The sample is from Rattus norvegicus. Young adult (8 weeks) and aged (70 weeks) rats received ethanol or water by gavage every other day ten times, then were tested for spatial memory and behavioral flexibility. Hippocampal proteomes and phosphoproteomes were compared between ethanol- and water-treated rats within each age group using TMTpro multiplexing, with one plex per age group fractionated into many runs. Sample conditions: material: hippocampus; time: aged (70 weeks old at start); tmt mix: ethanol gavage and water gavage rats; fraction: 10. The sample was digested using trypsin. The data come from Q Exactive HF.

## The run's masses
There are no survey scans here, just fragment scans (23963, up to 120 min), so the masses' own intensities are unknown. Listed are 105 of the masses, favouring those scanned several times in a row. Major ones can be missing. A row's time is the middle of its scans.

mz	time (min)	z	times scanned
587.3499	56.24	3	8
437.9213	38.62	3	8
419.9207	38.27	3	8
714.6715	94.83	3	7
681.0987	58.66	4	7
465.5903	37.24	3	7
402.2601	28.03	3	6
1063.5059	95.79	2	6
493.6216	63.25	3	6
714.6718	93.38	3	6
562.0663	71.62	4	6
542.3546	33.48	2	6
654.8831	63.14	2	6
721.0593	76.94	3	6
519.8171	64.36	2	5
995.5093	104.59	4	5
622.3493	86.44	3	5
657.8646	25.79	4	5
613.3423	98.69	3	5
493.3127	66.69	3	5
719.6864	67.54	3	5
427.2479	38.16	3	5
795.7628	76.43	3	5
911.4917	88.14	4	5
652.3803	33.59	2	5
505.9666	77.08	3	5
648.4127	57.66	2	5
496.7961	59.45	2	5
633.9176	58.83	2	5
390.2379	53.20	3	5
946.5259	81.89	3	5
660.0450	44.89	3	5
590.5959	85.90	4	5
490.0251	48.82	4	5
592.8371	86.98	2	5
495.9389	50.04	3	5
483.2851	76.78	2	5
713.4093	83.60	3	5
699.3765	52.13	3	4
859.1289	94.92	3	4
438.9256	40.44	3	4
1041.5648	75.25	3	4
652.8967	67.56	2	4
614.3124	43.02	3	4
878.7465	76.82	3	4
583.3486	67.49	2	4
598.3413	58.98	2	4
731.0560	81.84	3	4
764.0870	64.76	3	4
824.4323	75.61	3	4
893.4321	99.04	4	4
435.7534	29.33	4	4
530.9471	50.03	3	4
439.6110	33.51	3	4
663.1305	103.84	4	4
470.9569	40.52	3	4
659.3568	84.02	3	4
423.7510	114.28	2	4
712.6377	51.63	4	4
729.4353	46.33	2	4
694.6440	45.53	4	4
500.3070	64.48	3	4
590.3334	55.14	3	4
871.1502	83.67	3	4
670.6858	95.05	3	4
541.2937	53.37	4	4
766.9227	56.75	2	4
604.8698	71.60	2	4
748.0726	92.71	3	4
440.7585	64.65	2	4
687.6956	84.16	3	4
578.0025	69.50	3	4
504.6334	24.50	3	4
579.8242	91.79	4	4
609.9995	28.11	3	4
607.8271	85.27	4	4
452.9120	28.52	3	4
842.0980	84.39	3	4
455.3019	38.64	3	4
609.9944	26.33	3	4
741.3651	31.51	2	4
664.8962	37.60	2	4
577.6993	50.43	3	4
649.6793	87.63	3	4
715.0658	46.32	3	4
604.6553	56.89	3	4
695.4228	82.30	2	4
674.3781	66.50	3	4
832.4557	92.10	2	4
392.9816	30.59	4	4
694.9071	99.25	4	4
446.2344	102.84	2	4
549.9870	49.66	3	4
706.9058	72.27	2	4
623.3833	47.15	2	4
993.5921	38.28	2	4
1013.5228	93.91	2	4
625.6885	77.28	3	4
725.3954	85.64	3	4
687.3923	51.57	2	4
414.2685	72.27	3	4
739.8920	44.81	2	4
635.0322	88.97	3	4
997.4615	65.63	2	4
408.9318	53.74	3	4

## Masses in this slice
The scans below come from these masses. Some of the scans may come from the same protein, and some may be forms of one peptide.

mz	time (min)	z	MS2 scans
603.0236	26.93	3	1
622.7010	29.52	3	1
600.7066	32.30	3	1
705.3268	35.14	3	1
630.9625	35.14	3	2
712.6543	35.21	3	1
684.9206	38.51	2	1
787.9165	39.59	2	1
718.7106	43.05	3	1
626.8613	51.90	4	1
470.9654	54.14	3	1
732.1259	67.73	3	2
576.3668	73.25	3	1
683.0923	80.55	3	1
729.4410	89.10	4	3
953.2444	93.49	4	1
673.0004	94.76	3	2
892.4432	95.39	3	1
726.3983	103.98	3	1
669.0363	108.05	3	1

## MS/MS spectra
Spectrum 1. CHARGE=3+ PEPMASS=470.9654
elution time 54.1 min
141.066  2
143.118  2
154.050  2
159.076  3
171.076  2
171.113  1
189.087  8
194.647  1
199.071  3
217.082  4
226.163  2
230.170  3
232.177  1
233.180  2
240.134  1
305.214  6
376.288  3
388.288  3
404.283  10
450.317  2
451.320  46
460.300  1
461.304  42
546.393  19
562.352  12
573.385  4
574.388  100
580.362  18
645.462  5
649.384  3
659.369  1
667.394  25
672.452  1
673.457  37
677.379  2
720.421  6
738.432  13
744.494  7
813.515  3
Candidate sequences:
#1 [TMTpro]-VGLVASEK[TMTpro]	99%
Source protein: Glucosylceramidase (Gba1, B2RYC9)
Annotated peaks:
141.066  2 "int. AS-H2O"
143.118  2 "int. GL-CO"
154.050  2 "?"
159.076  3 "int. AS"
171.076  2 "?"
171.113  1 "int. GL"
189.087  8 "int. SE-CO"
194.647  1 "?"
199.071  3 "int. SE-H2O"
217.082  4 "int. SE"
226.163  2 "y1++"
230.170  3 "?"
232.177  1 "?"
233.180  2 "?"
240.134  1 "?"
305.214  6 "intact tag"
376.288  3 "a1"
388.288  3 "?"
404.283  10 "b1"
450.317  2 "?"
451.320  46 "y1"
460.300  1 "?"
461.304  42 "b2"
546.393  19 "a3"
562.352  12 "y2-H2O"
573.385  4 "?"
574.388  100 "b3"
580.362  18 "y2"
645.462  5 "a4"
649.384  3 "y3-H2O"
659.369  1 "?"
667.394  25 "y3"
672.452  1 "?"
673.457  37 "b4"
677.379  2 "?"
720.421  6 "y4-H2O"
738.432  13 "y4"
744.494  7 "b5"
813.515  3 "b6-H2O"

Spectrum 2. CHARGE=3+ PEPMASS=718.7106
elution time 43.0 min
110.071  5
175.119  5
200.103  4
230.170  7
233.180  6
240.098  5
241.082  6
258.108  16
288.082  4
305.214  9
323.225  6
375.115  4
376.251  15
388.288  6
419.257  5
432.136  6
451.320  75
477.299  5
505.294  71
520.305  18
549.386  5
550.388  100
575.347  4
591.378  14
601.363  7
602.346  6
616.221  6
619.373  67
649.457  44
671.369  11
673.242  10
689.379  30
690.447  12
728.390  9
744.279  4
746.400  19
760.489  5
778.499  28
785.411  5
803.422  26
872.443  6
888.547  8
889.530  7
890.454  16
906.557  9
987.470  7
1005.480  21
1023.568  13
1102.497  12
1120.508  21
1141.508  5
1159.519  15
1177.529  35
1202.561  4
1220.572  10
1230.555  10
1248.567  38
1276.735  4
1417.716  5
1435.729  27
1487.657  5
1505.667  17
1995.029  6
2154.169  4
Candidate sequences:
#1 [TMTpro]-AEPSGGSDN[Deamidated]GAQEVVK[TMTpro]	99%
Source protein: Brefeldin A-inhibited guanine nucleotide-exchange protein 2 (Arfgef2, Q7TSU1)
Annotated peaks:
110.071  5 "?"
175.119  5 "?"
200.103  4 "int. AQ"
230.170  7 "?"
233.180  6 "?"
240.098  5 "int. QE-H2O"
241.082  6 "?"
258.108  16 "int. QE"
288.082  4 "int. DN[Deamidated]G"
305.214  9 "intact tag"
323.225  6 "?"
375.115  4 "int. GSDN[Deamidated]"
376.251  15 "b1"
388.288  6 "?"
419.257  5 "?"
432.136  6 "?"
451.320  75 "y1"
477.299  5 "a2"
505.294  71 "b2"
520.305  18 "?"
549.386  5 "?"
550.388  100 "y2"
575.347  4 "?"
591.378  14 "?"
601.363  7 "?"
602.346  6 "b3"
616.221  6 "?"
619.373  67 "?"
649.457  44 "y3"
671.369  11 "b4-H2O"
673.242  10 "?"
689.379  30 "b4"
690.447  12 "?"
728.390  9 "b5-H2O"
744.279  4 "?"
746.400  19 "b5"
760.489  5 "y4-H2O"
778.499  28 "y4"
785.411  5 "b6-H2O"
803.422  26 "b6"
872.443  6 "b7-H2O"
888.547  8 "y5-H2O"
889.530  7 "y5-NH3"
890.454  16 "b7"
906.557  9 "y5"
987.470  7 "b8-H2O"
1005.480  21 "b8"
1023.568  13 "?"
1102.497  12 "b9-H2O"
1120.508  21 "b9"
1141.508  5 "?"
1159.519  15 "b10-H2O"
1177.529  35 "b10"
1202.561  4 "?"
1220.572  10 "a11"
1230.555  10 "b11-H2O"
1248.567  38 "b11"
1276.735  4 "?"
1417.716  5 "?"
1435.729  27 "?"
1487.657  5 "b13-H2O"
1505.667  17 "b13"
1995.029  6 "?"
2154.169  4 "?"

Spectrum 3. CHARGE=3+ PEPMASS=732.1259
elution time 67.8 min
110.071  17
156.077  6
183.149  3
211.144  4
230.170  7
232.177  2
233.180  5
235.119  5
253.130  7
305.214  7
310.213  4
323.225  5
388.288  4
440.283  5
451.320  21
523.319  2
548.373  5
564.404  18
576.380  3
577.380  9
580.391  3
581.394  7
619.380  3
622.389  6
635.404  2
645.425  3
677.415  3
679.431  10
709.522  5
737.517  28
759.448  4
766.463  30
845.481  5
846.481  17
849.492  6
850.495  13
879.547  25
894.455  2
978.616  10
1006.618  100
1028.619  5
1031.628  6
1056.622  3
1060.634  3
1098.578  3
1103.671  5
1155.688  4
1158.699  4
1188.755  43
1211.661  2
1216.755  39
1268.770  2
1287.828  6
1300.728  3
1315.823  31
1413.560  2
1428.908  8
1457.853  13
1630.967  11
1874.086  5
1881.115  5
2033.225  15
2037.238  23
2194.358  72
Candidate sequences:
#1 [TMTpro]-K[TMTpro]PGDPLVISDIK[TMTpro]	99%
Source protein: Glutamate receptor-interacting protein 1 (Grip1, P97879)
Annotated peaks:
110.071  17 "?"
156.077  6 "?"
183.149  3 "int. PL-CO"
211.144  4 "int. PL"
230.170  7 "?"
232.177  2 "?"
233.180  5 "?"
235.119  5 "?"
253.130  7 "?"
305.214  7 "intact tag"
310.213  4 "int. PLV"
323.225  5 "?"
388.288  4 "?"
440.283  5 "?"
451.320  21 "y1"
523.319  2 "?"
548.373  5 "?"
564.404  18 "y2"
576.380  3 "?"
577.380  9 "?"
580.391  3 "?"
581.394  7 "?"
619.380  3 "?"
622.389  6 "?"
635.404  2 "?"
645.425  3 "?"
677.415  3 "?"
679.431  10 "y3"
709.522  5 "a1"
737.517  28 "b1"
759.448  4 "?"
766.463  30 "y4"
845.481  5 "?"
846.481  17 "?"
849.492  6 "?"
850.495  13 "?"
879.547  25 "y5"
894.455  2 "?"
978.616  10 "y6"
1006.618  100 "b4"
1028.619  5 "?"
1031.628  6 "?"
1056.622  3 "?"
1060.634  3 "?"
1098.578  3 "?"
1103.671  5 "b5"
1155.688  4 "?"
1158.699  4 "?"
1188.755  43 "y8"
1211.661  2 "?"
1216.755  39 "b6"
1268.770  2 "?"
1287.828  6 "a7"
1300.728  3 "?"
1315.823  31 "b7"
1413.560  2 "?"
1428.908  8 "b8"
1457.853  13 "y11"
1630.967  11 "b10"
1874.086  5 "?"
1881.115  5 "?"
2033.225  15 "?"
2037.238  23 "?"
2194.358  72 "precursor"

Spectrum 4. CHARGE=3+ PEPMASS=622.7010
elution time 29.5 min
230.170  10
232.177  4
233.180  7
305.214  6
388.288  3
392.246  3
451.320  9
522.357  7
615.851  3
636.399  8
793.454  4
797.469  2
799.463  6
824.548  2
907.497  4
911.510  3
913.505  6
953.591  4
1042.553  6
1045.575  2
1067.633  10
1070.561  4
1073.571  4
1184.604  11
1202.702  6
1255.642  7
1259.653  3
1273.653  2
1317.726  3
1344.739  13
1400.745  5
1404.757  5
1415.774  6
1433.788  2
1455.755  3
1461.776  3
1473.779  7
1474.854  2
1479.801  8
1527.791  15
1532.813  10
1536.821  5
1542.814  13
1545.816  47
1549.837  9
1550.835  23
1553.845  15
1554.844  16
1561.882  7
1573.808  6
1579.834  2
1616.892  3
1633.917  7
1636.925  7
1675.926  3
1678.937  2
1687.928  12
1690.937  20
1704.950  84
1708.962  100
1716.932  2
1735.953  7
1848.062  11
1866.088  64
Candidate sequences:
#1 [TMTpro]-SK[TMTpro]ENYNAK[TMTpro]	90%
Source protein: F-BAR domain only protein 2 (Fcho2, D3ZYR1)
Annotated peaks:
230.170  10 "?"
232.177  4 "?"
233.180  7 "?"
305.214  6 "intact tag"
388.288  3 "?"
392.246  3 "b1"
451.320  9 "y1"
522.357  7 "y2"
615.851  3 "b5++"
636.399  8 "y3"
793.454  4 "?"
797.469  2 "?"
799.463  6 "y4"
824.548  2 "b2"
907.497  4 "?"
911.510  3 "?"
913.505  6 "y5"
953.591  4 "b3"
1042.553  6 "y6"
1045.575  2 "?"
1067.633  10 "b4"
1070.561  4 "?"
1073.571  4 "?"
1184.604  11 "?"
1202.702  6 "?"
1255.642  7 "?"
1259.653  3 "?"
1273.653  2 "?"
1317.726  3 "?"
1344.739  13 "b6"
1400.745  5 "?"
1404.757  5 "?"
1415.774  6 "b7"
1433.788  2 "?"
1455.755  3 "?"
1461.776  3 "?"
1473.779  7 "?"
1474.854  2 "y7"
1479.801  8 "?"
1527.791  15 "?"
1532.813  10 "?"
1536.821  5 "?"
1542.814  13 "?"
1545.816  47 "?"
1549.837  9 "?"
1550.835  23 "?"
1553.845  15 "?"
1554.844  16 "?"
1561.882  7 "?"
1573.808  6 "?"
1579.834  2 "?"
1616.892  3 "?"
1633.917  7 "?"
1636.925  7 "?"
1675.926  3 "?"
1678.937  2 "?"
1687.928  12 "?"
1690.937  20 "?"
1704.950  84 "?"
1708.962  100 "?"
1716.932  2 "?"
1735.953  7 "?"
1848.062  11 "?"
1866.088  64 "precursor"

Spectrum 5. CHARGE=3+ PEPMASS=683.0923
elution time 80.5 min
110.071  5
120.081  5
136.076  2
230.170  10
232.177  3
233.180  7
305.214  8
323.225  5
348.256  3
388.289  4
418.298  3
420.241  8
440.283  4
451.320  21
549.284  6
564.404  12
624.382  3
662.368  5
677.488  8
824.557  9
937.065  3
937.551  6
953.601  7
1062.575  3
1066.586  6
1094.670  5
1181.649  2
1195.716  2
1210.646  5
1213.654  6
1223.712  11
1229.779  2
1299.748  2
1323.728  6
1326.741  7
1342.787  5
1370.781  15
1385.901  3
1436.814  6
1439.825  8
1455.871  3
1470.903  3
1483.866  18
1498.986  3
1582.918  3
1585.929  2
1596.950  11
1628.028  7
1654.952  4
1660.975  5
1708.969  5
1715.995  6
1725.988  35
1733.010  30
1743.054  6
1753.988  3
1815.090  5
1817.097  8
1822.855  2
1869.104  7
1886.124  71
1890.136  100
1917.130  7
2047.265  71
Candidate sequences:
#1 [TMTpro]-DELK[TMTpro]EFLLK[TMTpro]	99%
Source protein: Dedicator of cyto-kinesis 3 (Dock3, F1M4N6)
Annotated peaks:
110.071  5 "?"
120.081  5 "immonium F"
136.076  2 "?"
230.170  10 "?"
232.177  3 "?"
233.180  7 "?"
305.214  8 "intact tag"
323.225  5 "?"
348.256  3 "?"
388.289  4 "?"
418.298  3 "?"
420.241  8 "b1"
440.283  4 "?"
451.320  21 "y1"
549.284  6 "b2"
564.404  12 "y2"
624.382  3 "?"
662.368  5 "b3"
677.488  8 "y3"
824.557  9 "y4"
937.065  3 "?"
937.551  6 "?"
953.601  7 "y5"
1062.575  3 "?"
1066.586  6 "?"
1094.670  5 "b4"
1181.649  2 "?"
1195.716  2 "a5"
1210.646  5 "?"
1213.654  6 "?"
1223.712  11 "b5"
1229.779  2 "?"
1299.748  2 "?"
1323.728  6 "?"
1326.741  7 "?"
1342.787  5 "a6"
1370.781  15 "b6"
1385.901  3 "y6"
1436.814  6 "?"
1439.825  8 "?"
1455.871  3 "a7"
1470.903  3 "?"
1483.866  18 "b7"
1498.986  3 "y7"
1582.918  3 "?"
1585.929  2 "?"
1596.950  11 "b8"
1628.028  7 "y8"
1654.952  4 "?"
1660.975  5 "?"
1708.969  5 "?"
1715.995  6 "?"
1725.988  35 "?"
1733.010  30 "?"
1743.054  6 "?"
1753.988  3 "?"
1815.090  5 "?"
1817.097  8 "?"
1822.855  2 "?"
1869.104  7 "?"
1886.124  71 "?"
1890.136  100 "?"
1917.130  7 "?"
2047.265  71 "precursor"

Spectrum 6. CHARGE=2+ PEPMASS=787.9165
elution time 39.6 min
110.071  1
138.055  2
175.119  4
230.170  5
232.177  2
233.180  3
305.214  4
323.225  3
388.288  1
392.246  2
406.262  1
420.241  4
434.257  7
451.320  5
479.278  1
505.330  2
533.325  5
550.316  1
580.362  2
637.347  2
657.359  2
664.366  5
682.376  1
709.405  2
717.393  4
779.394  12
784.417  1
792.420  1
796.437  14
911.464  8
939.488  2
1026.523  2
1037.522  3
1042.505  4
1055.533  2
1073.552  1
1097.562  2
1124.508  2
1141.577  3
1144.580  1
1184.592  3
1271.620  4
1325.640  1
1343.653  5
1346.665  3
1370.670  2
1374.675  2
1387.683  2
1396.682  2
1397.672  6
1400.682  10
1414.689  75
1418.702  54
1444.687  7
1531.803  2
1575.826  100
Candidate sequences:
#1 [TMTpro]-DIMDSEEK[TMTpro]	99%
Source protein: Similar to 9230105E10Rik protein (Trim5, F7FKX1)
Annotated peaks:
110.071  1 "?"
138.055  2 "?"
175.119  4 "?"
230.170  5 "?"
232.177  2 "?"
233.180  3 "?"
305.214  4 "intact tag"
323.225  3 "?"
388.288  1 "?"
392.246  2 "a1"
406.262  1 "?"
420.241  4 "b1"
434.257  7 "?"
451.320  5 "y1"
479.278  1 "?"
505.330  2 "a2"
533.325  5 "b2"
550.316  1 "?"
580.362  2 "y2"
637.347  2 "?"
657.359  2 "?"
664.366  5 "b3"
682.376  1 "?"
709.405  2 "y3"
717.393  4 "?"
779.394  12 "b4"
784.417  1 "?"
792.420  1 "?"
796.437  14 "y4"
911.464  8 "y5"
939.488  2 "?"
1026.523  2 "?"
1037.522  3 "?"
1042.505  4 "y6"
1055.533  2 "?"
1073.552  1 "?"
1097.562  2 "?"
1124.508  2 "b7"
1141.577  3 "?"
1144.580  1 "?"
1184.592  3 "?"
1271.620  4 "?"
1325.640  1 "?"
1343.653  5 "?"
1346.665  3 "?"
1370.670  2 "?"
1374.675  2 "?"
1387.683  2 "?"
1396.682  2 "?"
1397.672  6 "?"
1400.682  10 "?"
1414.689  75 "?"
1418.702  54 "?"
1444.687  7 "?"
1531.803  2 "?"
1575.826  100 "?"

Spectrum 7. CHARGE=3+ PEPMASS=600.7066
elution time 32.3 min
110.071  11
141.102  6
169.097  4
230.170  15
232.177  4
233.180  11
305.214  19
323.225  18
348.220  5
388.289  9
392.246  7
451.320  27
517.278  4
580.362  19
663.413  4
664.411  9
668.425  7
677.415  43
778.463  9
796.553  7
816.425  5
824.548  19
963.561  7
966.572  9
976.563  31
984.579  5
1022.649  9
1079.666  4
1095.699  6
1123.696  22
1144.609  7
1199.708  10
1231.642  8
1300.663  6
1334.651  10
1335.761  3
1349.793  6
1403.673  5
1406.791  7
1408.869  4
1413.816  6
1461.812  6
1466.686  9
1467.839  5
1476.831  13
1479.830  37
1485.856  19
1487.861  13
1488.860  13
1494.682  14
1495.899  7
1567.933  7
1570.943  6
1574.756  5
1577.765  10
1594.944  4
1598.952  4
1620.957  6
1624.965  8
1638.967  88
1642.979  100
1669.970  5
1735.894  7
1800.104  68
Candidate sequences:
#1 [TMTpro]-SK[TMTpro]PTTPEK[TMTpro]	99%
Source protein: Brefeldin A-inhibited guanine nucleotide-exchange protein 2 (Arfgef2, Q7TSU1)
Annotated peaks:
110.071  11 "?"
141.102  6 "?"
169.097  4 "?"
230.170  15 "?"
232.177  4 "?"
233.180  11 "?"
305.214  19 "intact tag"
323.225  18 "?"
348.220  5 "?"
388.289  9 "?"
392.246  7 "b1"
451.320  27 "y1"
517.278  4 "?"
580.362  19 "y2"
663.413  4 "?"
664.411  9 "?"
668.425  7 "?"
677.415  43 "y3"
778.463  9 "y4"
796.553  7 "a2"
816.425  5 "?"
824.548  19 "b2"
963.561  7 "?"
966.572  9 "?"
976.563  31 "y6"
984.579  5 "?"
1022.649  9 "b4"
1079.666  4 "?"
1095.699  6 "a5"
1123.696  22 "b5"
1144.609  7 "?"
1199.708  10 "?"
1231.642  8 "?"
1300.663  6 "?"
1334.651  10 "?"
1335.761  3 "?"
1349.793  6 "b7"
1403.673  5 "?"
1406.791  7 "?"
1408.869  4 "y7"
1413.816  6 "?"
1461.812  6 "?"
1466.686  9 "?"
1467.839  5 "?"
1476.831  13 "?"
1479.830  37 "?"
1485.856  19 "?"
1487.861  13 "?"
1488.860  13 "?"
1494.682  14 "?"
1495.899  7 "?"
1567.933  7 "?"
1570.943  6 "?"
1574.756  5 "?"
1577.765  10 "?"
1594.944  4 "?"
1598.952  4 "?"
1620.957  6 "?"
1624.965  8 "?"
1638.967  88 "?"
1642.979  100 "?"
1669.970  5 "?"
1735.894  7 "?"
1800.104  68 "precursor"

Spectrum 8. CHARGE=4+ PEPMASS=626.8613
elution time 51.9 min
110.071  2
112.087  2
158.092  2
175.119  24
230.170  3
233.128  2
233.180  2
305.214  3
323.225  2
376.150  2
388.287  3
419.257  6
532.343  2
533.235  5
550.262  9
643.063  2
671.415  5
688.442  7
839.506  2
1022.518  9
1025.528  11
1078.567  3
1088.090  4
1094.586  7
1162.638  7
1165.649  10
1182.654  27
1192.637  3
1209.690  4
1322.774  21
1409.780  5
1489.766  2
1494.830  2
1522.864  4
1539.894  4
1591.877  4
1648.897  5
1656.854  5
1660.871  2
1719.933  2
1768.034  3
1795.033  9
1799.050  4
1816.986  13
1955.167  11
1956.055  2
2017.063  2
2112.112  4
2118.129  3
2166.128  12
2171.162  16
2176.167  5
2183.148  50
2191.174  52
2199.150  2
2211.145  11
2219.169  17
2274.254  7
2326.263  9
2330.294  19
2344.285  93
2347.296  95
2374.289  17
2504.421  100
Candidate sequences:
#1 [TMTpro]-NIRPAGPGDLGGLK[TMTpro]PYDR	99%
Source protein: Glutamate receptor-interacting protein 1 (Grip1, P97879)
Annotated peaks:
110.071  2 "?"
112.087  2 "immonium R-NH3"
158.092  2 "y1-NH3"
175.119  24 "y1"
230.170  3 "?"
233.128  2 "?"
233.180  2 "?"
305.214  3 "intact tag"
323.225  2 "?"
376.150  2 "int. PYD"
388.287  3 "?"
419.257  6 "b1"
532.343  2 "b2"
533.235  5 "y4-NH3"
550.262  9 "y4"
643.063  2 "?"
671.415  5 "b3-NH3"
688.442  7 "b3"
839.506  2 "b5-NH3"
1022.518  9 "?"
1025.528  11 "?"
1078.567  3 "?"
1088.090  4 "?"
1094.586  7 "?"
1162.638  7 "?"
1165.649  10 "b17++"
1182.654  27 "b9"
1192.637  3 "?"
1209.690  4 "y8"
1322.774  21 "y9"
1409.780  5 "b12"
1489.766  2 "?"
1494.830  2 "y11"
1522.864  4 "b13"
1539.894  4 "?"
1591.877  4 "y12"
1648.897  5 "y13"
1656.854  5 "?"
1660.871  2 "?"
1719.933  2 "y14"
1768.034  3 "?"
1795.033  9 "?"
1799.050  4 "?"
1816.986  13 "y15"
1955.167  11 "b14"
1956.055  2 "y16-NH3"
2017.063  2 "?"
2112.112  4 "?"
2118.129  3 "?"
2166.128  12 "?"
2171.162  16 "?"
2176.167  5 "?"
2183.148  50 "?"
2191.174  52 "?"
2199.150  2 "?"
2211.145  11 "?"
2219.169  17 "?"
2274.254  7 "?"
2326.263  9 "?"
2330.294  19 "b17"
2344.285  93 "?"
2347.296  95 "?"
2374.289  17 "?"
2504.421  100 "precursor"

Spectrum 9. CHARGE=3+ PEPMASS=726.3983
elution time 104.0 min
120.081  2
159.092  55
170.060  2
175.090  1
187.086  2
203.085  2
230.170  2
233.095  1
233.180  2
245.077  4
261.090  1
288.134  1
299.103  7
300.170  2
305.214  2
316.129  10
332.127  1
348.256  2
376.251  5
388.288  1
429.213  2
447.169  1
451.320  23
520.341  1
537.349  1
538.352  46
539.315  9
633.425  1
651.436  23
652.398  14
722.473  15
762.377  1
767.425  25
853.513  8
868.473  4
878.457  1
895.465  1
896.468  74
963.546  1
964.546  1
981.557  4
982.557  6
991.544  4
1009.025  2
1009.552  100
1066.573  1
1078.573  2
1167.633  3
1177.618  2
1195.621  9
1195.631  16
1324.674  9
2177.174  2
Candidate sequences:
#1 [TMTpro]-AYIDELWEMALSK[TMTpro]	99%
Source protein: a variant or close relative of Exocyst complex component 6 (Exoc6, O54923)
Annotated peaks:
120.081  2 "?"
159.092  55 "immonium W"
170.060  2 "?"
175.090  1 "int. MA-CO"
187.086  2 "?"
203.085  2 "int. MA"
230.170  2 "?"
233.095  1 "int. EM-CO"
233.180  2 "?"
245.077  4 "int. DE"
261.090  1 "int. EM"
288.134  1 "int. WE-CO"
299.103  7 "?"
300.170  2 "int. LW"
305.214  2 "intact tag"
316.129  10 "int. WE"
332.127  1 "int. EMA"
348.256  2 "a1"
376.251  5 "b1"
388.288  1 "?"
429.213  2 "int. ELW"
447.169  1 "int. WEM"
451.320  23 "y1"
520.341  1 "y2-H2O"
537.349  1 "?"
538.352  46 "y2"
539.315  9 "b2"
633.425  1 "y3-H2O"
651.436  23 "y3"
652.398  14 "b3"
722.473  15 "y4"
762.377  1 "?"
767.425  25 "b4"
853.513  8 "y5"
868.473  4 "a5"
878.457  1 "b5-H2O"
895.465  1 "?"
896.468  74 "b5"
963.546  1 "?"
964.546  1 "y6-H2O"
981.557  4 "a6"
982.557  6 "y6"
991.544  4 "b6-H2O"
1009.025  2 "?"
1009.552  100 "b6"
1066.573  1 "?"
1078.573  2 "?"
1167.633  3 "a7"
1177.618  2 "b7-H2O"
1195.621  9 "?"
1195.631  16 "b7"
1324.674  9 "b8"
2177.174  2 "precursor"

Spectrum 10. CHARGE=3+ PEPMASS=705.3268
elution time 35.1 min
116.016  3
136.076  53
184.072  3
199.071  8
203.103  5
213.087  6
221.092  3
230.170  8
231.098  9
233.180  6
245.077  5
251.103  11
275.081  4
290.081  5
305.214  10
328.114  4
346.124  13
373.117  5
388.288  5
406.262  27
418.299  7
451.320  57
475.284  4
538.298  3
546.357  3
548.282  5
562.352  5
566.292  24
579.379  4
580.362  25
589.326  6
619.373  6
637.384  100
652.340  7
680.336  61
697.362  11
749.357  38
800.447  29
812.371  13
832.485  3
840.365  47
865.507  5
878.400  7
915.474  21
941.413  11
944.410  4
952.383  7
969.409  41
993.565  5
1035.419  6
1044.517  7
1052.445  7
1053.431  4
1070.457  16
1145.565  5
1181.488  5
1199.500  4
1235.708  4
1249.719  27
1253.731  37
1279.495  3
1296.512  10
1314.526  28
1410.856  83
Candidate sequences:
#1 [TMTpro]-TC[Carbamidomethyl]NC[Carbamidomethyl]ETEDYGEK[TMTpro]	99%
Source protein: Heterogeneous nuclear ribonucleoprotein U (Hnrnpu, Q6IMY8)
Annotated peaks:
116.016  3 "?"
136.076  53 "immonium Y"
184.072  3 "?"
199.071  8 "?"
203.103  5 "int. ET-CO"
213.087  6 "int. ET-H2O"
221.092  3 "int. YG"
230.170  8 "?"
231.098  9 "int. ET"
233.180  6 "?"
245.077  5 "int. ED"
251.103  11 "?"
275.081  4 "int. C[Carbamidomethyl]N"
290.081  5 "int. C[Carbamidomethyl]E"
305.214  10 "intact tag"
328.114  4 "int. TED-H2O"
346.124  13 "int. TED"
373.117  5 "?"
388.288  5 "?"
406.262  27 "b1"
418.299  7 "?"
451.320  57 "y1"
475.284  4 "?"
538.298  3 "a2"
546.357  3 "?"
548.282  5 "b2-H2O"
562.352  5 "y2-H2O"
566.292  24 "b2"
579.379  4 "?"
580.362  25 "y2"
589.326  6 "?"
619.373  6 "y3-H2O"
637.384  100 "y3"
652.340  7 "a3"
680.336  61 "b3"
697.362  11 "?"
749.357  38 "?"
800.447  29 "y4"
812.371  13 "a4"
832.485  3 "?"
840.365  47 "b4"
865.507  5 "?"
878.400  7 "?"
915.474  21 "y5"
941.413  11 "a5"
944.410  4 "?"
952.383  7 "b5-NH3"
969.409  41 "b5"
993.565  5 "?"
1035.419  6 "?"
1044.517  7 "y6"
1052.445  7 "b6-H2O"
1053.431  4 "b6-NH3"
1070.457  16 "b6"
1145.565  5 "y7"
1181.488  5 "b7-H2O"
1199.500  4 "b7"
1235.708  4 "?"
1249.719  27 "?"
1253.731  37 "?"
1279.495  3 "?"
1296.512  10 "b8-H2O"
1314.526  28 "b8"
1410.856  83 "?"

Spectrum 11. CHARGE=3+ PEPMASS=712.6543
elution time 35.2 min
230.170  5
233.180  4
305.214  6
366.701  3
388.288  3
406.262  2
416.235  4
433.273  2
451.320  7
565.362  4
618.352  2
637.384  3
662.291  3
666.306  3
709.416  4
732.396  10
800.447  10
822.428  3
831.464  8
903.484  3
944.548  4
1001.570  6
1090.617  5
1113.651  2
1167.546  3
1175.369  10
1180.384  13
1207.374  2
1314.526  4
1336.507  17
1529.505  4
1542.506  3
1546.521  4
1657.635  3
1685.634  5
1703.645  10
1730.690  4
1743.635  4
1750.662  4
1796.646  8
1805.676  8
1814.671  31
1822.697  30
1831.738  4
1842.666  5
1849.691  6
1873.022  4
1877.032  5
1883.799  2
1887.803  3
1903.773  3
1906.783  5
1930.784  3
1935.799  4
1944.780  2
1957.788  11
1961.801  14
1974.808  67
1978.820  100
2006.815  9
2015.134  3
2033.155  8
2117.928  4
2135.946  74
Candidate sequences:
#1 [TMTpro]-TC[Carbamidomethyl]NC[Carbamidomethyl]ETEDYGEK[TMTpro], carrying a sodium ion in place of a proton (+21.982 Da) at an undetermined site	40%
Source protein: Heterogeneous nuclear ribonucleoprotein U (Hnrnpu, Q6IMY8), if the peptide is right
Annotated peaks:
230.170  5 "?"
233.180  4 "?"
305.214  6 "intact tag"
366.701  3 "?"
388.288  3 "?"
406.262  2 "b1"
416.235  4 "?"
433.273  2 "?"
451.320  7 "y1"
565.362  4 "?"
618.352  2 "?"
637.384  3 "y3"
662.291  3 "?"
666.306  3 "?"
709.416  4 "?"
732.396  10 "?"
800.447  10 "y4"
822.428  3 "?"
831.464  8 "?"
903.484  3 "?"
944.548  4 "?"
1001.570  6 "?"
1090.617  5 "?"
1113.651  2 "?"
1167.546  3 "y7"
1175.369  10 "?"
1180.384  13 "?"
1207.374  2 "?"
1314.526  4 "?"
1336.507  17 "b8"
1529.505  4 "?"
1542.506  3 "?"
1546.521  4 "?"
1657.635  3 "a11"
1685.634  5 "b11"
1703.645  10 "?"
1730.690  4 "y11"
1743.635  4 "?"
1750.662  4 "?"
1796.646  8 "?"
1805.676  8 "?"
1814.671  31 "?"
1822.697  30 "?"
1831.738  4 "?"
1842.666  5 "?"
1849.691  6 "?"
1873.022  4 "?"
1877.032  5 "?"
1883.799  2 "?"
1887.803  3 "?"
1903.773  3 "?"
1906.783  5 "?"
1930.784  3 "?"
1935.799  4 "?"
1944.780  2 "?"
1957.788  11 "?"
1961.801  14 "?"
1974.808  67 "?"
1978.820  100 "?"
2006.815  9 "?"
2015.134  3 "?"
2033.155  8 "?"
2117.928  4 "?"
2135.946  74 "precursor"

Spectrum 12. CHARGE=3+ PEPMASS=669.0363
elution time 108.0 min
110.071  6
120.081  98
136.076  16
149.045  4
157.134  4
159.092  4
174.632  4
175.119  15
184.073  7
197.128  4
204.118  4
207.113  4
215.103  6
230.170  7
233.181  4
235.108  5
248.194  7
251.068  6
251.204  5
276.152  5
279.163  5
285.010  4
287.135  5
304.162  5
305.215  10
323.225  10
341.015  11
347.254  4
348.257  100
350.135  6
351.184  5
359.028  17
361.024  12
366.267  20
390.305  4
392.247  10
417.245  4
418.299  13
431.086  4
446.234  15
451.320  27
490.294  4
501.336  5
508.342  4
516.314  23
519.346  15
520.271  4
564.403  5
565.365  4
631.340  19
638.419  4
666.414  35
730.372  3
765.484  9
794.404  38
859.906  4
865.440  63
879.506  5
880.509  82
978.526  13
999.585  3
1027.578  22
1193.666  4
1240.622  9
Candidate sequences:
#1 [TMTpro]-ITFVDFIAYDVLER	99%
Source protein: Glutathione S-transferase Mu 7 (Gstm7, P08009)
Annotated peaks:
110.071  6 "?"
120.081  98 "immonium F"
136.076  16 "immonium Y"
149.045  4 "?"
157.134  4 "?"
159.092  4 "?"
174.632  4 "?"
175.119  15 "y1"
184.073  7 "?"
197.128  4 "?"
204.118  4 "?"
207.113  4 "int. AY-CO"
215.103  6 "int. VD"
230.170  7 "?"
233.181  4 "?"
235.108  5 "int. AY"
248.194  7 "?"
251.068  6 "?"
251.204  5 "?"
276.152  5 "?"
279.163  5 "?"
285.010  4 "?"
287.135  5 "y2-NH3"
304.162  5 "y2"
305.215  10 "intact tag"
323.225  10 "?"
341.015  11 "?"
347.254  4 "?"
348.257  100 "?"
350.135  6 "int. AYD"
351.184  5 "?"
359.028  17 "?"
361.024  12 "?"
366.267  20 "?"
390.305  4 "a1"
392.247  10 "?"
417.245  4 "y3"
418.299  13 "b1"
431.086  4 "?"
446.234  15 "?"
451.320  27 "?"
490.294  4 "?"
501.336  5 "b2-H2O"
508.342  4 "?"
516.314  23 "y4"
519.346  15 "b2"
520.271  4 "?"
564.403  5 "?"
565.365  4 "?"
631.340  19 "y5"
638.419  4 "a3"
666.414  35 "b3"
730.372  3 "?"
765.484  9 "b4"
794.404  38 "y6"
859.906  4 "?"
865.440  63 "y7"
879.506  5 "?"
880.509  82 "b5"
978.526  13 "y8"
999.585  3 "a6"
1027.578  22 "b6"
1193.666  4 "?"
1240.622  9 "y10"

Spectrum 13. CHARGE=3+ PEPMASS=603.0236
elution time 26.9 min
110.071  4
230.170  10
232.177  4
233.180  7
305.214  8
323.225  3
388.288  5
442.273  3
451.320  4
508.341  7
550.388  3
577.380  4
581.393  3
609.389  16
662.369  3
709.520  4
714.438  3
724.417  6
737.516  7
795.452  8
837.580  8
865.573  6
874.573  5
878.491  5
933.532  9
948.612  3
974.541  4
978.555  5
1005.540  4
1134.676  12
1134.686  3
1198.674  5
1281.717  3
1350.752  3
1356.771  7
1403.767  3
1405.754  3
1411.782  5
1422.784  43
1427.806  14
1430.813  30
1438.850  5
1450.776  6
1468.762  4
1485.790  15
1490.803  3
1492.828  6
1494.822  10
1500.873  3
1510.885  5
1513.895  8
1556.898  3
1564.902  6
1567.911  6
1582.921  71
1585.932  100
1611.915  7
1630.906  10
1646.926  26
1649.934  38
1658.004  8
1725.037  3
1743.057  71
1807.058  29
Candidate sequences:
#1 [TMTpro]-K[TMTpro]QM[Oxidation]ADTGK[TMTpro]	90%
Source protein: Heterogeneous nuclear ribonucleoprotein U (Hnrnpu, Q6IMY8)
Annotated peaks:
110.071  4 "?"
230.170  10 "?"
232.177  4 "?"
233.180  7 "?"
305.214  8 "intact tag"
323.225  3 "?"
388.288  5 "?"
442.273  3 "?"
451.320  4 "y1"
508.341  7 "y2"
550.388  3 "?"
577.380  4 "?"
581.393  3 "?"
609.389  16 "y3"
662.369  3 "?"
709.520  4 "a1"
714.438  3 "?"
724.417  6 "y4"
737.516  7 "b1"
795.452  8 "y5"
837.580  8 "a2"
865.573  6 "b2"
874.573  5 "?"
878.491  5 "y6-CH4SO"
933.532  9 "?"
948.612  3 "b3-CH4SO"
974.541  4 "?"
978.555  5 "?"
1005.540  4 "?"
1134.676  12 "b5-CH4SO"
1134.686  3 "?"
1198.674  5 "b5"
1281.717  3 "b6-H2O"
1350.752  3 "?"
1356.771  7 "?"
1403.767  3 "?"
1405.754  3 "?"
1411.782  5 "?"
1422.784  43 "?"
1427.806  14 "?"
1430.813  30 "?"
1438.850  5 "?"
1450.776  6 "?"
1468.762  4 "?"
1485.790  15 "?"
1490.803  3 "?"
1492.828  6 "?"
1494.822  10 "?"
1500.873  3 "?"
1510.885  5 "?"
1513.895  8 "?"
1556.898  3 "?"
1564.902  6 "?"
1567.911  6 "?"
1582.921  71 "?"
1585.932  100 "?"
1611.915  7 "?"
1630.906  10 "?"
1646.926  26 "?"
1649.934  38 "?"
1658.004  8 "?"
1725.037  3 "?"
1743.057  71 "?"
1807.058  29 "precursor"

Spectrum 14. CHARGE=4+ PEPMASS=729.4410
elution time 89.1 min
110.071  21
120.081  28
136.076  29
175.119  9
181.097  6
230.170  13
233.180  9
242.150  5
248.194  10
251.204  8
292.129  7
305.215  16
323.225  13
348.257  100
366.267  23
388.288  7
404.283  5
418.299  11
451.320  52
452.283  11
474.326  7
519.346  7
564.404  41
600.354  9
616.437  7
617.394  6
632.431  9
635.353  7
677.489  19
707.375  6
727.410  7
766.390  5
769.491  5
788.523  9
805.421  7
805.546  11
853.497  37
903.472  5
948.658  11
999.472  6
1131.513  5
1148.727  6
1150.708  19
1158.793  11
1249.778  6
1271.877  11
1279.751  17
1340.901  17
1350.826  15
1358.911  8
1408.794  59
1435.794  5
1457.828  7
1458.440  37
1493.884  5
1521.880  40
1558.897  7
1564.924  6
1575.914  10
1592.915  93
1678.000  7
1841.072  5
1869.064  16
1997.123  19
Candidate sequences:
#1 [TMTpro]-LENGK[TMTpro]EELALYQIQLLK[TMTpro]	99%
Source protein: Bifunctional coenzyme A synthase (Coasy, Q5XIA5)
Annotated peaks:
110.071  21 "?"
120.081  28 "?"
136.076  29 "immonium Y"
175.119  9 "?"
181.097  6 "?"
230.170  13 "?"
233.180  9 "?"
242.150  5 "int. QI"
248.194  10 "?"
251.204  8 "?"
292.129  7 "int. YQ"
305.215  16 "intact tag"
323.225  13 "?"
348.257  100 "?"
366.267  23 "?"
388.288  7 "?"
404.283  5 "?"
418.299  11 "b1"
451.320  52 "y1"
452.283  11 "?"
474.326  7 "?"
519.346  7 "a2"
564.404  41 "y2"
600.354  9 "?"
616.437  7 "?"
617.394  6 "?"
632.431  9 "?"
635.353  7 "?"
677.489  19 "y3"
707.375  6 "?"
727.410  7 "?"
766.390  5 "?"
769.491  5 "?"
788.523  9 "y4-NH3"
805.421  7 "?"
805.546  11 "y4"
853.497  37 "b10++"
903.472  5 "?"
948.658  11 "?"
999.472  6 "?"
1131.513  5 "?"
1148.727  6 "?"
1150.708  19 "b5"
1158.793  11 "?"
1249.778  6 "?"
1271.877  11 "?"
1279.751  17 "b6"
1340.901  17 "?"
1350.826  15 "?"
1358.911  8 "?"
1408.794  59 "b7"
1435.794  5 "?"
1457.828  7 "?"
1458.440  37 "?"
1493.884  5 "a8"
1521.880  40 "b8"
1558.897  7 "?"
1564.924  6 "a9"
1575.914  10 "?"
1592.915  93 "b9"
1678.000  7 "?"
1841.072  5 "a11"
1869.064  16 "b11"
1997.123  19 "b12"

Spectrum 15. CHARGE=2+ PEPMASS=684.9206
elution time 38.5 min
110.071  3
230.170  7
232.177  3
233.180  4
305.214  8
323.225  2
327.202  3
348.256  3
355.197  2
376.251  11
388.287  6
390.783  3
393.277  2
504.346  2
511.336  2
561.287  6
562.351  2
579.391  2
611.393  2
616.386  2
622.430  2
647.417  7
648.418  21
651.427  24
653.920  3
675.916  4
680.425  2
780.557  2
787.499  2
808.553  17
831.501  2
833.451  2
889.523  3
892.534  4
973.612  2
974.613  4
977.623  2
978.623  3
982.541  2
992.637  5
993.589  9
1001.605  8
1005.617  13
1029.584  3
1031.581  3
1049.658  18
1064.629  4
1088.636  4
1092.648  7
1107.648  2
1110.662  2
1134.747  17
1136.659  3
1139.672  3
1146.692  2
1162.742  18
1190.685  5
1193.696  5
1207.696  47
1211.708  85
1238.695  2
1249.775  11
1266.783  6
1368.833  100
Candidate sequences:
#1 [TMTpro]-AK[TMTpro]PSGIST	99%
Source protein: IQ motif and Sec7 domain ArfGEF 1 (Iqsec1, A0ABK0M7V6)
Annotated peaks:
110.071  3 "?"
230.170  7 "?"
232.177  3 "?"
233.180  4 "?"
305.214  8 "intact tag"
323.225  2 "?"
327.202  3 "?"
348.256  3 "a1"
355.197  2 "?"
376.251  11 "b1"
388.287  6 "?"
390.783  3 "?"
393.277  2 "?"
504.346  2 "?"
511.336  2 "?"
561.287  6 "y6"
562.351  2 "?"
579.391  2 "?"
611.393  2 "?"
616.386  2 "b7-H2O++"
622.430  2 "?"
647.417  7 "?"
648.418  21 "?"
651.427  24 "?"
653.920  3 "?"
675.916  4 "precursor-H2O++"
680.425  2 "?"
780.557  2 "a2"
787.499  2 "?"
808.553  17 "b2"
831.501  2 "?"
833.451  2 "?"
889.523  3 "?"
892.534  4 "?"
973.612  2 "?"
974.613  4 "?"
977.623  2 "?"
978.623  3 "?"
982.541  2 "?"
992.637  5 "b4"
993.589  9 "y7"
1001.605  8 "?"
1005.617  13 "?"
1029.584  3 "?"
1031.581  3 "?"
1049.658  18 "b5"
1064.629  4 "?"
1088.636  4 "?"
1092.648  7 "?"
1107.648  2 "?"
1110.662  2 "?"
1134.747  17 "a6"
1136.659  3 "?"
1139.672  3 "?"
1146.692  2 "?"
1162.742  18 "b6"
1190.685  5 "?"
1193.696  5 "?"
1207.696  47 "?"
1211.708  85 "?"
1238.695  2 "?"
1249.775  11 "b7"
1266.783  6 "?"
1368.833  100 "precursor"

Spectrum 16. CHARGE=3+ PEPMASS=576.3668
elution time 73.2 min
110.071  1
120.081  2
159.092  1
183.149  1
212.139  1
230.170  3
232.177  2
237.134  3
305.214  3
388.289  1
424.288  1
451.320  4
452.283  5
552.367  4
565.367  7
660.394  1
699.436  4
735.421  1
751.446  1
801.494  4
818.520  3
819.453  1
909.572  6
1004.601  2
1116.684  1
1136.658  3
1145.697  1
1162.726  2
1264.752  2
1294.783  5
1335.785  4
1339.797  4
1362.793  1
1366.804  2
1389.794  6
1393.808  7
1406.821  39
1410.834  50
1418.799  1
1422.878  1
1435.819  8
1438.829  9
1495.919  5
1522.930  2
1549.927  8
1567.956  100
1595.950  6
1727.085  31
Candidate sequences:
#1 [TMTpro]-FLPRPLFTK[TMTpro]	90%
Source protein: Glutathione S-transferase Mu 7 (Gstm7, P08009)
Annotated peaks:
110.071  1 "?"
120.081  2 "immonium F"
159.092  1 "?"
183.149  1 "?"
212.139  1 "?"
230.170  3 "?"
232.177  2 "?"
237.134  3 "?"
305.214  3 "intact tag"
388.289  1 "?"
424.288  1 "a1"
451.320  4 "y1"
452.283  5 "b1"
552.367  4 "y2"
565.367  7 "b2"
660.394  1 "?"
699.436  4 "y3"
735.421  1 "?"
751.446  1 "?"
801.494  4 "b4-NH3"
818.520  3 "b4"
819.453  1 "?"
909.572  6 "y5"
1004.601  2 "?"
1116.684  1 "?"
1136.658  3 "?"
1145.697  1 "y7-NH3"
1162.726  2 "y7"
1264.752  2 "?"
1294.783  5 "?"
1335.785  4 "?"
1339.797  4 "?"
1362.793  1 "?"
1366.804  2 "?"
1389.794  6 "?"
1393.808  7 "?"
1406.821  39 "?"
1410.834  50 "?"
1418.799  1 "?"
1422.878  1 "?"
1435.819  8 "?"
1438.829  9 "?"
1495.919  5 "?"
1522.930  2 "?"
1549.927  8 "?"
1567.956  100 "?"
1595.950  6 "?"
1727.085  31 "precursor"

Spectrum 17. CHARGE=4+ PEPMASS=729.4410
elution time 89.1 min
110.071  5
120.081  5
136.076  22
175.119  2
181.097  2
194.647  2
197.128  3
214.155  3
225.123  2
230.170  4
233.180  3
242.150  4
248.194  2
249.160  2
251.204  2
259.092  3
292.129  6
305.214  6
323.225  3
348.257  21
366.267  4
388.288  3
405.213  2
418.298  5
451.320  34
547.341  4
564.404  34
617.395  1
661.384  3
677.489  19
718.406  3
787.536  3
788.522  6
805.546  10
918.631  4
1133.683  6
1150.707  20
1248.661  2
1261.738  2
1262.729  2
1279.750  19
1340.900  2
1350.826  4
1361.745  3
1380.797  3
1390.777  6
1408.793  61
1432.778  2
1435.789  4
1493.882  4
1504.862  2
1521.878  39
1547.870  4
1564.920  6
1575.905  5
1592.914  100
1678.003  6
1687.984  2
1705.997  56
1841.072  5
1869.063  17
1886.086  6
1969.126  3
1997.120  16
The same precursor as scan 14 and at about the same time. Recurring here: scan 14's b8, b9, b11, b12, y1, y2, y3 and y4.
Candidate sequences:
#1 [TMTpro]-LENGK[TMTpro]EELALYQIQLLK[TMTpro]	99%
Source protein: Bifunctional coenzyme A synthase (Coasy, Q5XIA5)
Annotated peaks:
110.071  5 "?"
120.081  5 "?"
136.076  22 "immonium Y"
175.119  2 "?"
181.097  2 "?"
194.647  2 "?"
197.128  3 "?"
214.155  3 "int. QI-CO"
225.123  2 "?"
230.170  4 "?"
233.180  3 "?"
242.150  4 "int. QI"
248.194  2 "?"
249.160  2 "?"
251.204  2 "?"
259.092  3 "int. EE"
292.129  6 "int. YQ"
305.214  6 "intact tag"
323.225  3 "?"
348.257  21 "?"
366.267  4 "?"
388.288  3 "?"
405.213  2 "int. LYQ"
418.298  5 "b1"
451.320  34 "y1"
547.341  4 "b2"
564.404  34 "y2"
617.395  1 "?"
661.384  3 "b3"
677.489  19 "y3"
718.406  3 "b4"
787.536  3 "y4-H2O"
788.522  6 "y4-NH3"
805.546  10 "y4"
918.631  4 "y5"
1133.683  6 "b5-NH3"
1150.707  20 "b5"
1248.661  2 "?"
1261.738  2 "b6-H2O"
1262.729  2 "b6-NH3"
1279.750  19 "b6"
1340.900  2 "?"
1350.826  4 "?"
1361.745  3 "?"
1380.797  3 "a7"
1390.777  6 "b7-H2O"
1408.793  61 "b7"
1432.778  2 "?"
1435.789  4 "?"
1493.882  4 "a8"
1504.862  2 "b8-NH3"
1521.878  39 "b8"
1547.870  4 "?"
1564.920  6 "a9"
1575.905  5 "?"
1592.914  100 "b9"
1678.003  6 "a10"
1687.984  2 "b10-H2O"
1705.997  56 "b10"
1841.072  5 "a11"
1869.063  17 "b11"
1886.086  6 "?"
1969.126  3 "a12"
1997.120  16 "b12"

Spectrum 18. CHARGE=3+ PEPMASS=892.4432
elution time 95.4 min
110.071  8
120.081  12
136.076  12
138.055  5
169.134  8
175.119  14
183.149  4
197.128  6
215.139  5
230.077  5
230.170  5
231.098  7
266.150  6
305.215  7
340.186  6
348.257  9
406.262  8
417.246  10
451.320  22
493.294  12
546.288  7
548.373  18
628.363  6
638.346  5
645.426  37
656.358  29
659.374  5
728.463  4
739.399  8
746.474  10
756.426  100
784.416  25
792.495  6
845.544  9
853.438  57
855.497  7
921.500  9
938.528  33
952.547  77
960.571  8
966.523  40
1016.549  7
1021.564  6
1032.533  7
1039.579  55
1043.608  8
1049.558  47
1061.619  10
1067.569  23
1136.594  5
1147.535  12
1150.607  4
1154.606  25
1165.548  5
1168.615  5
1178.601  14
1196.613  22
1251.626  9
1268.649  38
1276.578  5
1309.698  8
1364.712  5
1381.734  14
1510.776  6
Candidate sequences:
#1 [TMTpro]-TSYQS[Phospho]LTELNDSPVPLELER	99%
Source protein: Syntaxin binding protein 5L (Stxbp5l, D3ZU84)
Annotated peaks:
110.071  8 "?"
120.081  12 "?"
136.076  12 "immonium Y"
138.055  5 "?"
169.134  8 "int. PV-CO"
175.119  14 "y1"
183.149  4 "?"
197.128  6 "int. PV"
215.139  5 "int. LT"
230.077  5 "int. ND"
230.170  5 "?"
231.098  7 "int. TE"
266.150  6 "?"
305.215  7 "intact tag"
340.186  6 "int. PLE"
348.257  9 "?"
406.262  8 "b1"
417.246  10 "y3"
451.320  22 "?"
493.294  12 "b2"
546.288  7 "y4"
548.373  18 "?"
628.363  6 "a3"
638.346  5 "b3-H2O"
645.426  37 "?"
656.358  29 "b3"
659.374  5 "y5"
728.463  4 "?"
739.399  8 "y6-NH3"
746.474  10 "?"
756.426  100 "y6"
784.416  25 "b4"
792.495  6 "?"
845.544  9 "?"
853.438  57 "b5-H3PO4"
855.497  7 "y7"
921.500  9 "?"
938.528  33 "?"
952.547  77 "y8"
960.571  8 "?"
966.523  40 "b6-H3PO4"
1016.549  7 "?"
1021.564  6 "y9-H2O"
1032.533  7 "?"
1039.579  55 "y9"
1043.608  8 "?"
1049.558  47 "?"
1061.619  10 "?"
1067.569  23 "b7-H3PO4"
1136.594  5 "y10-H2O"
1147.535  12 "b7-H2O"
1150.607  4 "?"
1154.606  25 "y10"
1165.548  5 "b7"
1168.615  5 "?"
1178.601  14 "?"
1196.613  22 "b8-H3PO4"
1251.626  9 "y11-NH3"
1268.649  38 "y11"
1276.578  5 "b8-H2O"
1309.698  8 "b9-H3PO4"
1364.712  5 "y12-NH3"
1381.734  14 "y12"
1510.776  6 "y13"

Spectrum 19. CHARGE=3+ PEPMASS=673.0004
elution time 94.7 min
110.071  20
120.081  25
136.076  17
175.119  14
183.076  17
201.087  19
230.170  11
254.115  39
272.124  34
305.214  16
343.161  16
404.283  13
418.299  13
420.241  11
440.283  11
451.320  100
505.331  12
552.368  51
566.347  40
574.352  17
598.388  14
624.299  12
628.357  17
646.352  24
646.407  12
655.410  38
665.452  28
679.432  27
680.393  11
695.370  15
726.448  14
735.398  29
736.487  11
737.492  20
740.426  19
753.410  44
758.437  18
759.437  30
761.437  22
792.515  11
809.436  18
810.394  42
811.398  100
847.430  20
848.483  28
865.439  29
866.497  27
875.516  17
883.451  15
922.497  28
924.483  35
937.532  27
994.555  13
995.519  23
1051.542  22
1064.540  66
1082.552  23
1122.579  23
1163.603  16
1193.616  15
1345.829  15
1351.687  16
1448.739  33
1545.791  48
Candidate sequences:
#1 [Acetyl]-ASAAEPPGTAAEYLQELTR	99%
Source protein: IQ motif and Sec7 domain ArfGEF 1 (Iqsec1, A0ABK0M7V6)
Annotated peaks:
110.071  20 "?"
120.081  25 "?"
136.076  17 "immonium Y"
175.119  14 "y1"
183.076  17 "b2-H2O"
201.087  19 "b2"
230.170  11 "?"
254.115  39 "b3-H2O"
272.124  34 "b3"
305.214  16 "?"
343.161  16 "b4"
404.283  13 "?"
418.299  13 "?"
420.241  11 "?"
440.283  11 "?"
451.320  100 "?"
505.331  12 "?"
552.368  51 "?"
566.347  40 "?"
574.352  17 "?"
598.388  14 "?"
624.299  12 "?"
628.357  17 "?"
646.352  24 "y5"
646.407  12 "?"
655.410  38 "?"
665.452  28 "?"
679.432  27 "?"
680.393  11 "?"
695.370  15 "?"
726.448  14 "?"
735.398  29 "?"
736.487  11 "?"
737.492  20 "?"
740.426  19 "?"
753.410  44 "?"
758.437  18 "?"
759.437  30 "y6"
761.437  22 "?"
792.515  11 "?"
809.436  18 "?"
810.394  42 "?"
811.398  100 "?"
847.430  20 "?"
848.483  28 "?"
865.439  29 "?"
866.497  27 "?"
875.516  17 "?"
883.451  15 "?"
922.497  28 "y7"
924.483  35 "?"
937.532  27 "?"
994.555  13 "?"
995.519  23 "?"
1051.542  22 "y8"
1064.540  66 "?"
1082.552  23 "?"
1122.579  23 "y9"
1163.603  16 "?"
1193.616  15 "y10"
1345.829  15 "?"
1351.687  16 "y12"
1448.739  33 "y13"
1545.791  48 "y14"

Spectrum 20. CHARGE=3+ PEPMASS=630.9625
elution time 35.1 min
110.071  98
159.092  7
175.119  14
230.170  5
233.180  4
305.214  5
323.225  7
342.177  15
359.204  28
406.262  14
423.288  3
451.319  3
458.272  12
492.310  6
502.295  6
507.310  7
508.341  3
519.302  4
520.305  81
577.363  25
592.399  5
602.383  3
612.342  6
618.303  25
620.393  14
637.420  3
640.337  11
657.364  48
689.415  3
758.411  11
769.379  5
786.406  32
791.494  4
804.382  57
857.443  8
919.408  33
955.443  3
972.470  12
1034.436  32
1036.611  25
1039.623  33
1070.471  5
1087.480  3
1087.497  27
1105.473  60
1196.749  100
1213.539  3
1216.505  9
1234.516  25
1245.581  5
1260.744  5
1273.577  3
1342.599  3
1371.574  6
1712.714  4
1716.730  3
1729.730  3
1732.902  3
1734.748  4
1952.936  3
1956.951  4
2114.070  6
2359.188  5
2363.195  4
Candidate sequences:
#1 [TMTpro]-TNHEADDWC[Carbamidomethyl]VPSR	99%
Source protein: [Pyruvate dehydrogenase (acetyl-transferring)] kinase isozyme 1, mitochondrial (Pdk1, Q63065)
Annotated peaks:
110.071  98 "immonium H"
159.092  7 "immonium W"
175.119  14 "y1"
230.170  5 "?"
233.180  4 "?"
305.214  5 "intact tag"
323.225  7 "?"
342.177  15 "y3-NH3"
359.204  28 "y3"
406.262  14 "b1"
423.288  3 "?"
451.319  3 "?"
458.272  12 "y4"
492.310  6 "a2"
502.295  6 "b2-H2O"
507.310  7 "?"
508.341  3 "?"
519.302  4 "?"
520.305  81 "b2"
577.363  25 "?"
592.399  5 "?"
602.383  3 "?"
612.342  6 "?"
618.303  25 "y5"
620.393  14 "?"
637.420  3 "?"
640.337  11 "b3-NH3"
657.364  48 "b3"
689.415  3 "?"
758.411  11 "a4"
769.379  5 "b4-NH3"
786.406  32 "b4"
791.494  4 "?"
804.382  57 "y6"
857.443  8 "b5"
919.408  33 "y7"
955.443  3 "b6-NH3"
972.470  12 "b6"
1034.436  32 "y8"
1036.611  25 "?"
1039.623  33 "?"
1070.471  5 "b7-NH3"
1087.480  3 "?"
1087.497  27 "b7"
1105.473  60 "y9"
1196.749  100 "?"
1213.539  3 "?"
1216.505  9 "y10-H2O"
1234.516  25 "y10"
1245.581  5 "a8"
1260.744  5 "?"
1273.577  3 "b8"
1342.599  3 "?"
1371.574  6 "y11"
1712.714  4 "?"
1716.730  3 "?"
1729.730  3 "?"
1732.902  3 "?"
1734.748  4 "?"
1952.936  3 "?"
1956.951  4 "?"
2114.070  6 "?"
2359.188  5 "?"
2363.195  4 "?"

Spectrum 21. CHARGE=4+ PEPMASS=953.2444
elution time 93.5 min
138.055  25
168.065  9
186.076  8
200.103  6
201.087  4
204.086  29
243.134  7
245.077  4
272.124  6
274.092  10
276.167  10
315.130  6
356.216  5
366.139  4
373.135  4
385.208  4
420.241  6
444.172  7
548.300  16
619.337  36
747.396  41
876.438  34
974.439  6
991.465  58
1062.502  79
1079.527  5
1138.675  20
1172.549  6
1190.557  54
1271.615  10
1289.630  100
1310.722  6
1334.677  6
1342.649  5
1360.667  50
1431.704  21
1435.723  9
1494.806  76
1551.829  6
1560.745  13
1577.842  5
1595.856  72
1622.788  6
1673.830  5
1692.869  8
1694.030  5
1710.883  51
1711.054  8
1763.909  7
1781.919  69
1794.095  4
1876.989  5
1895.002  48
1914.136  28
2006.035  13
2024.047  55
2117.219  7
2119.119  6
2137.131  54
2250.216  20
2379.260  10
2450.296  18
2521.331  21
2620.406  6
Candidate sequences:
#1 [TMTpro]-DQAQEDAQVAAEILEIADTPSGDK[TMTpro]TSLETR	99%
Source protein: Annexin A6 (Anxa6, P48037)
Annotated peaks:
138.055  25 "?"
168.065  9 "?"
186.076  8 "?"
200.103  6 "int. QA"
201.087  4 "int. AE"
204.086  29 "?"
243.134  7 "int. EI"
245.077  4 "int. ED"
272.124  6 "int. AAE"
274.092  10 "?"
276.167  10 "y2"
315.130  6 "int. DAQ"
356.216  5 "int. EIL"
366.139  4 "?"
373.135  4 "int. QED"
385.208  4 "int. AAEI"
420.241  6 "b1"
444.172  7 "int. AQED"
548.300  16 "b2"
619.337  36 "b3"
747.396  41 "b4"
876.438  34 "b5"
974.439  6 "b6-NH3"
991.465  58 "b6"
1062.502  79 "b7"
1079.527  5 "?"
1138.675  20 "y7"
1172.549  6 "b8-H2O"
1190.557  54 "b8"
1271.615  10 "b9-H2O"
1289.630  100 "b9"
1310.722  6 "y9"
1334.677  6 "?"
1342.649  5 "b10-H2O"
1360.667  50 "b10"
1431.704  21 "b11"
1435.723  9 "?"
1494.806  76 "y11"
1551.829  6 "?"
1560.745  13 "b12"
1577.842  5 "y12-H2O"
1595.856  72 "y12"
1622.788  6 "?"
1673.830  5 "b13"
1692.869  8 "y13-H2O"
1694.030  5 "?"
1710.883  51 "y13"
1711.054  8 "?"
1763.909  7 "y14-H2O"
1781.919  69 "y14"
1794.095  4 "?"
1876.989  5 "y15-H2O"
1895.002  48 "y15"
1914.136  28 "?"
2006.035  13 "y16-H2O"
2024.047  55 "y16"
2117.219  7 "?"
2119.119  6 "y17-H2O"
2137.131  54 "y17"
2250.216  20 "y18"
2379.260  10 "y19"
2450.296  18 "y20"
2521.331  21 "y21"
2620.406  6 "y22"

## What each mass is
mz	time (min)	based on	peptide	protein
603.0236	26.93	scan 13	[TMTpro]-K[TMTpro]QM[Oxidation]ADTGK[TMTpro]	Hnrnpu
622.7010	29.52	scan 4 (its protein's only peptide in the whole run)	[TMTpro]-SK[TMTpro]ENYNAK[TMTpro]	Fcho2 (rests on one peptide)
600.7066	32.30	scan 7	[TMTpro]-SK[TMTpro]PTTPEK[TMTpro]	Arfgef2
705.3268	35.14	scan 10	[TMTpro]-TC[Carbamidomethyl]NC[Carbamidomethyl]ETEDYGEK[TMTpro]	Hnrnpu
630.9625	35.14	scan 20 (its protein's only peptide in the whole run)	[TMTpro]-TNHEADDWC[Carbamidomethyl]VPSR	Pdk1 (rests on one peptide)
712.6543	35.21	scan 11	[TMTpro]-TC[Carbamidomethyl]NC[Carbamidomethyl]ETEDYGEK[TMTpro] plus a sodium ion in place of a proton (+21.982 Da), site not determined (only a guess)	Hnrnpu, if the peptide is right
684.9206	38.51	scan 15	[TMTpro]-AK[TMTpro]PSGIST	Iqsec1
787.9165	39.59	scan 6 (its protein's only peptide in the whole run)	[TMTpro]-DIMDSEEK[TMTpro]	Trim5 (rests on one peptide)
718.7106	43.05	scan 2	[TMTpro]-AEPSGGSDN[Deamidated]GAQEVVK[TMTpro]	Arfgef2
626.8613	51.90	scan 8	[TMTpro]-NIRPAGPGDLGGLK[TMTpro]PYDR	Grip1
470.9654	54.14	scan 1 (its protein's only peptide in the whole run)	[TMTpro]-VGLVASEK[TMTpro]	Gba1 (rests on one peptide)
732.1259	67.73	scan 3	[TMTpro]-K[TMTpro]PGDPLVISDIK[TMTpro]	Grip1
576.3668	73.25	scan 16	[TMTpro]-FLPRPLFTK[TMTpro]	Gstm7
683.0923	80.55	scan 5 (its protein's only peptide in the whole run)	[TMTpro]-DELK[TMTpro]EFLLK[TMTpro]	Dock3 (rests on one peptide)
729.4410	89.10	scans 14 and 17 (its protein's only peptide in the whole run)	[TMTpro]-LENGK[TMTpro]EELALYQIQLLK[TMTpro]	Coasy (rests on one peptide)
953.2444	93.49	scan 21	[TMTpro]-DQAQEDAQVAAEILEIADTPSGDK[TMTpro]TSLETR	Anxa6
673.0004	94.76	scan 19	[Acetyl]-ASAAEPPGTAAEYLQELTR	Iqsec1
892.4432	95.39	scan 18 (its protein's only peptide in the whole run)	[TMTpro]-TSYQS[Phospho]LTELNDSPVPLELER	Stxbp5l (rests on one peptide)
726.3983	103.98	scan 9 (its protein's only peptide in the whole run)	[TMTpro]-AYIDELWEMALSK[TMTpro]	a variant or close relative of Exoc6 (rests on one peptide)
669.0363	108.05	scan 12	[TMTpro]-ITFVDFIAYDVLER	Gstm7

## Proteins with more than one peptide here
- Scans 2 and 7: 2 peptides of Brefeldin A-inhibited guanine nucleotide-exchange protein 2 (Arfgef2, Q7TSU1). These scans cover residues 240-247 and 282-297 of its 1791 residues.
- Scans 3 and 8: 2 peptides of Glutamate receptor-interacting protein 1 (Grip1, P97879). These scans cover residues 594-605 and 1017-1034 of its 1112 residues.
- Scans 10 and 13: 2 peptides of Heterogeneous nuclear ribonucleoprotein U (Hnrnpu, Q6IMY8). These scans cover residues 362-373 and 518-525 of its 798 residues. Scan 11 may belong here too.
- Scans 12 and 16: 2 peptides of Glutathione S-transferase Mu 7 (Gstm7, P08009). These scans cover residues 153-166 and 203-211 of its 218 residues.
- Scans 15 and 19: 2 peptides of IQ motif and Sec7 domain ArfGEF 1 (Iqsec1, A0ABK0M7V6). These scans cover residues 2-20 and 1194-1201 of its 1203 residues.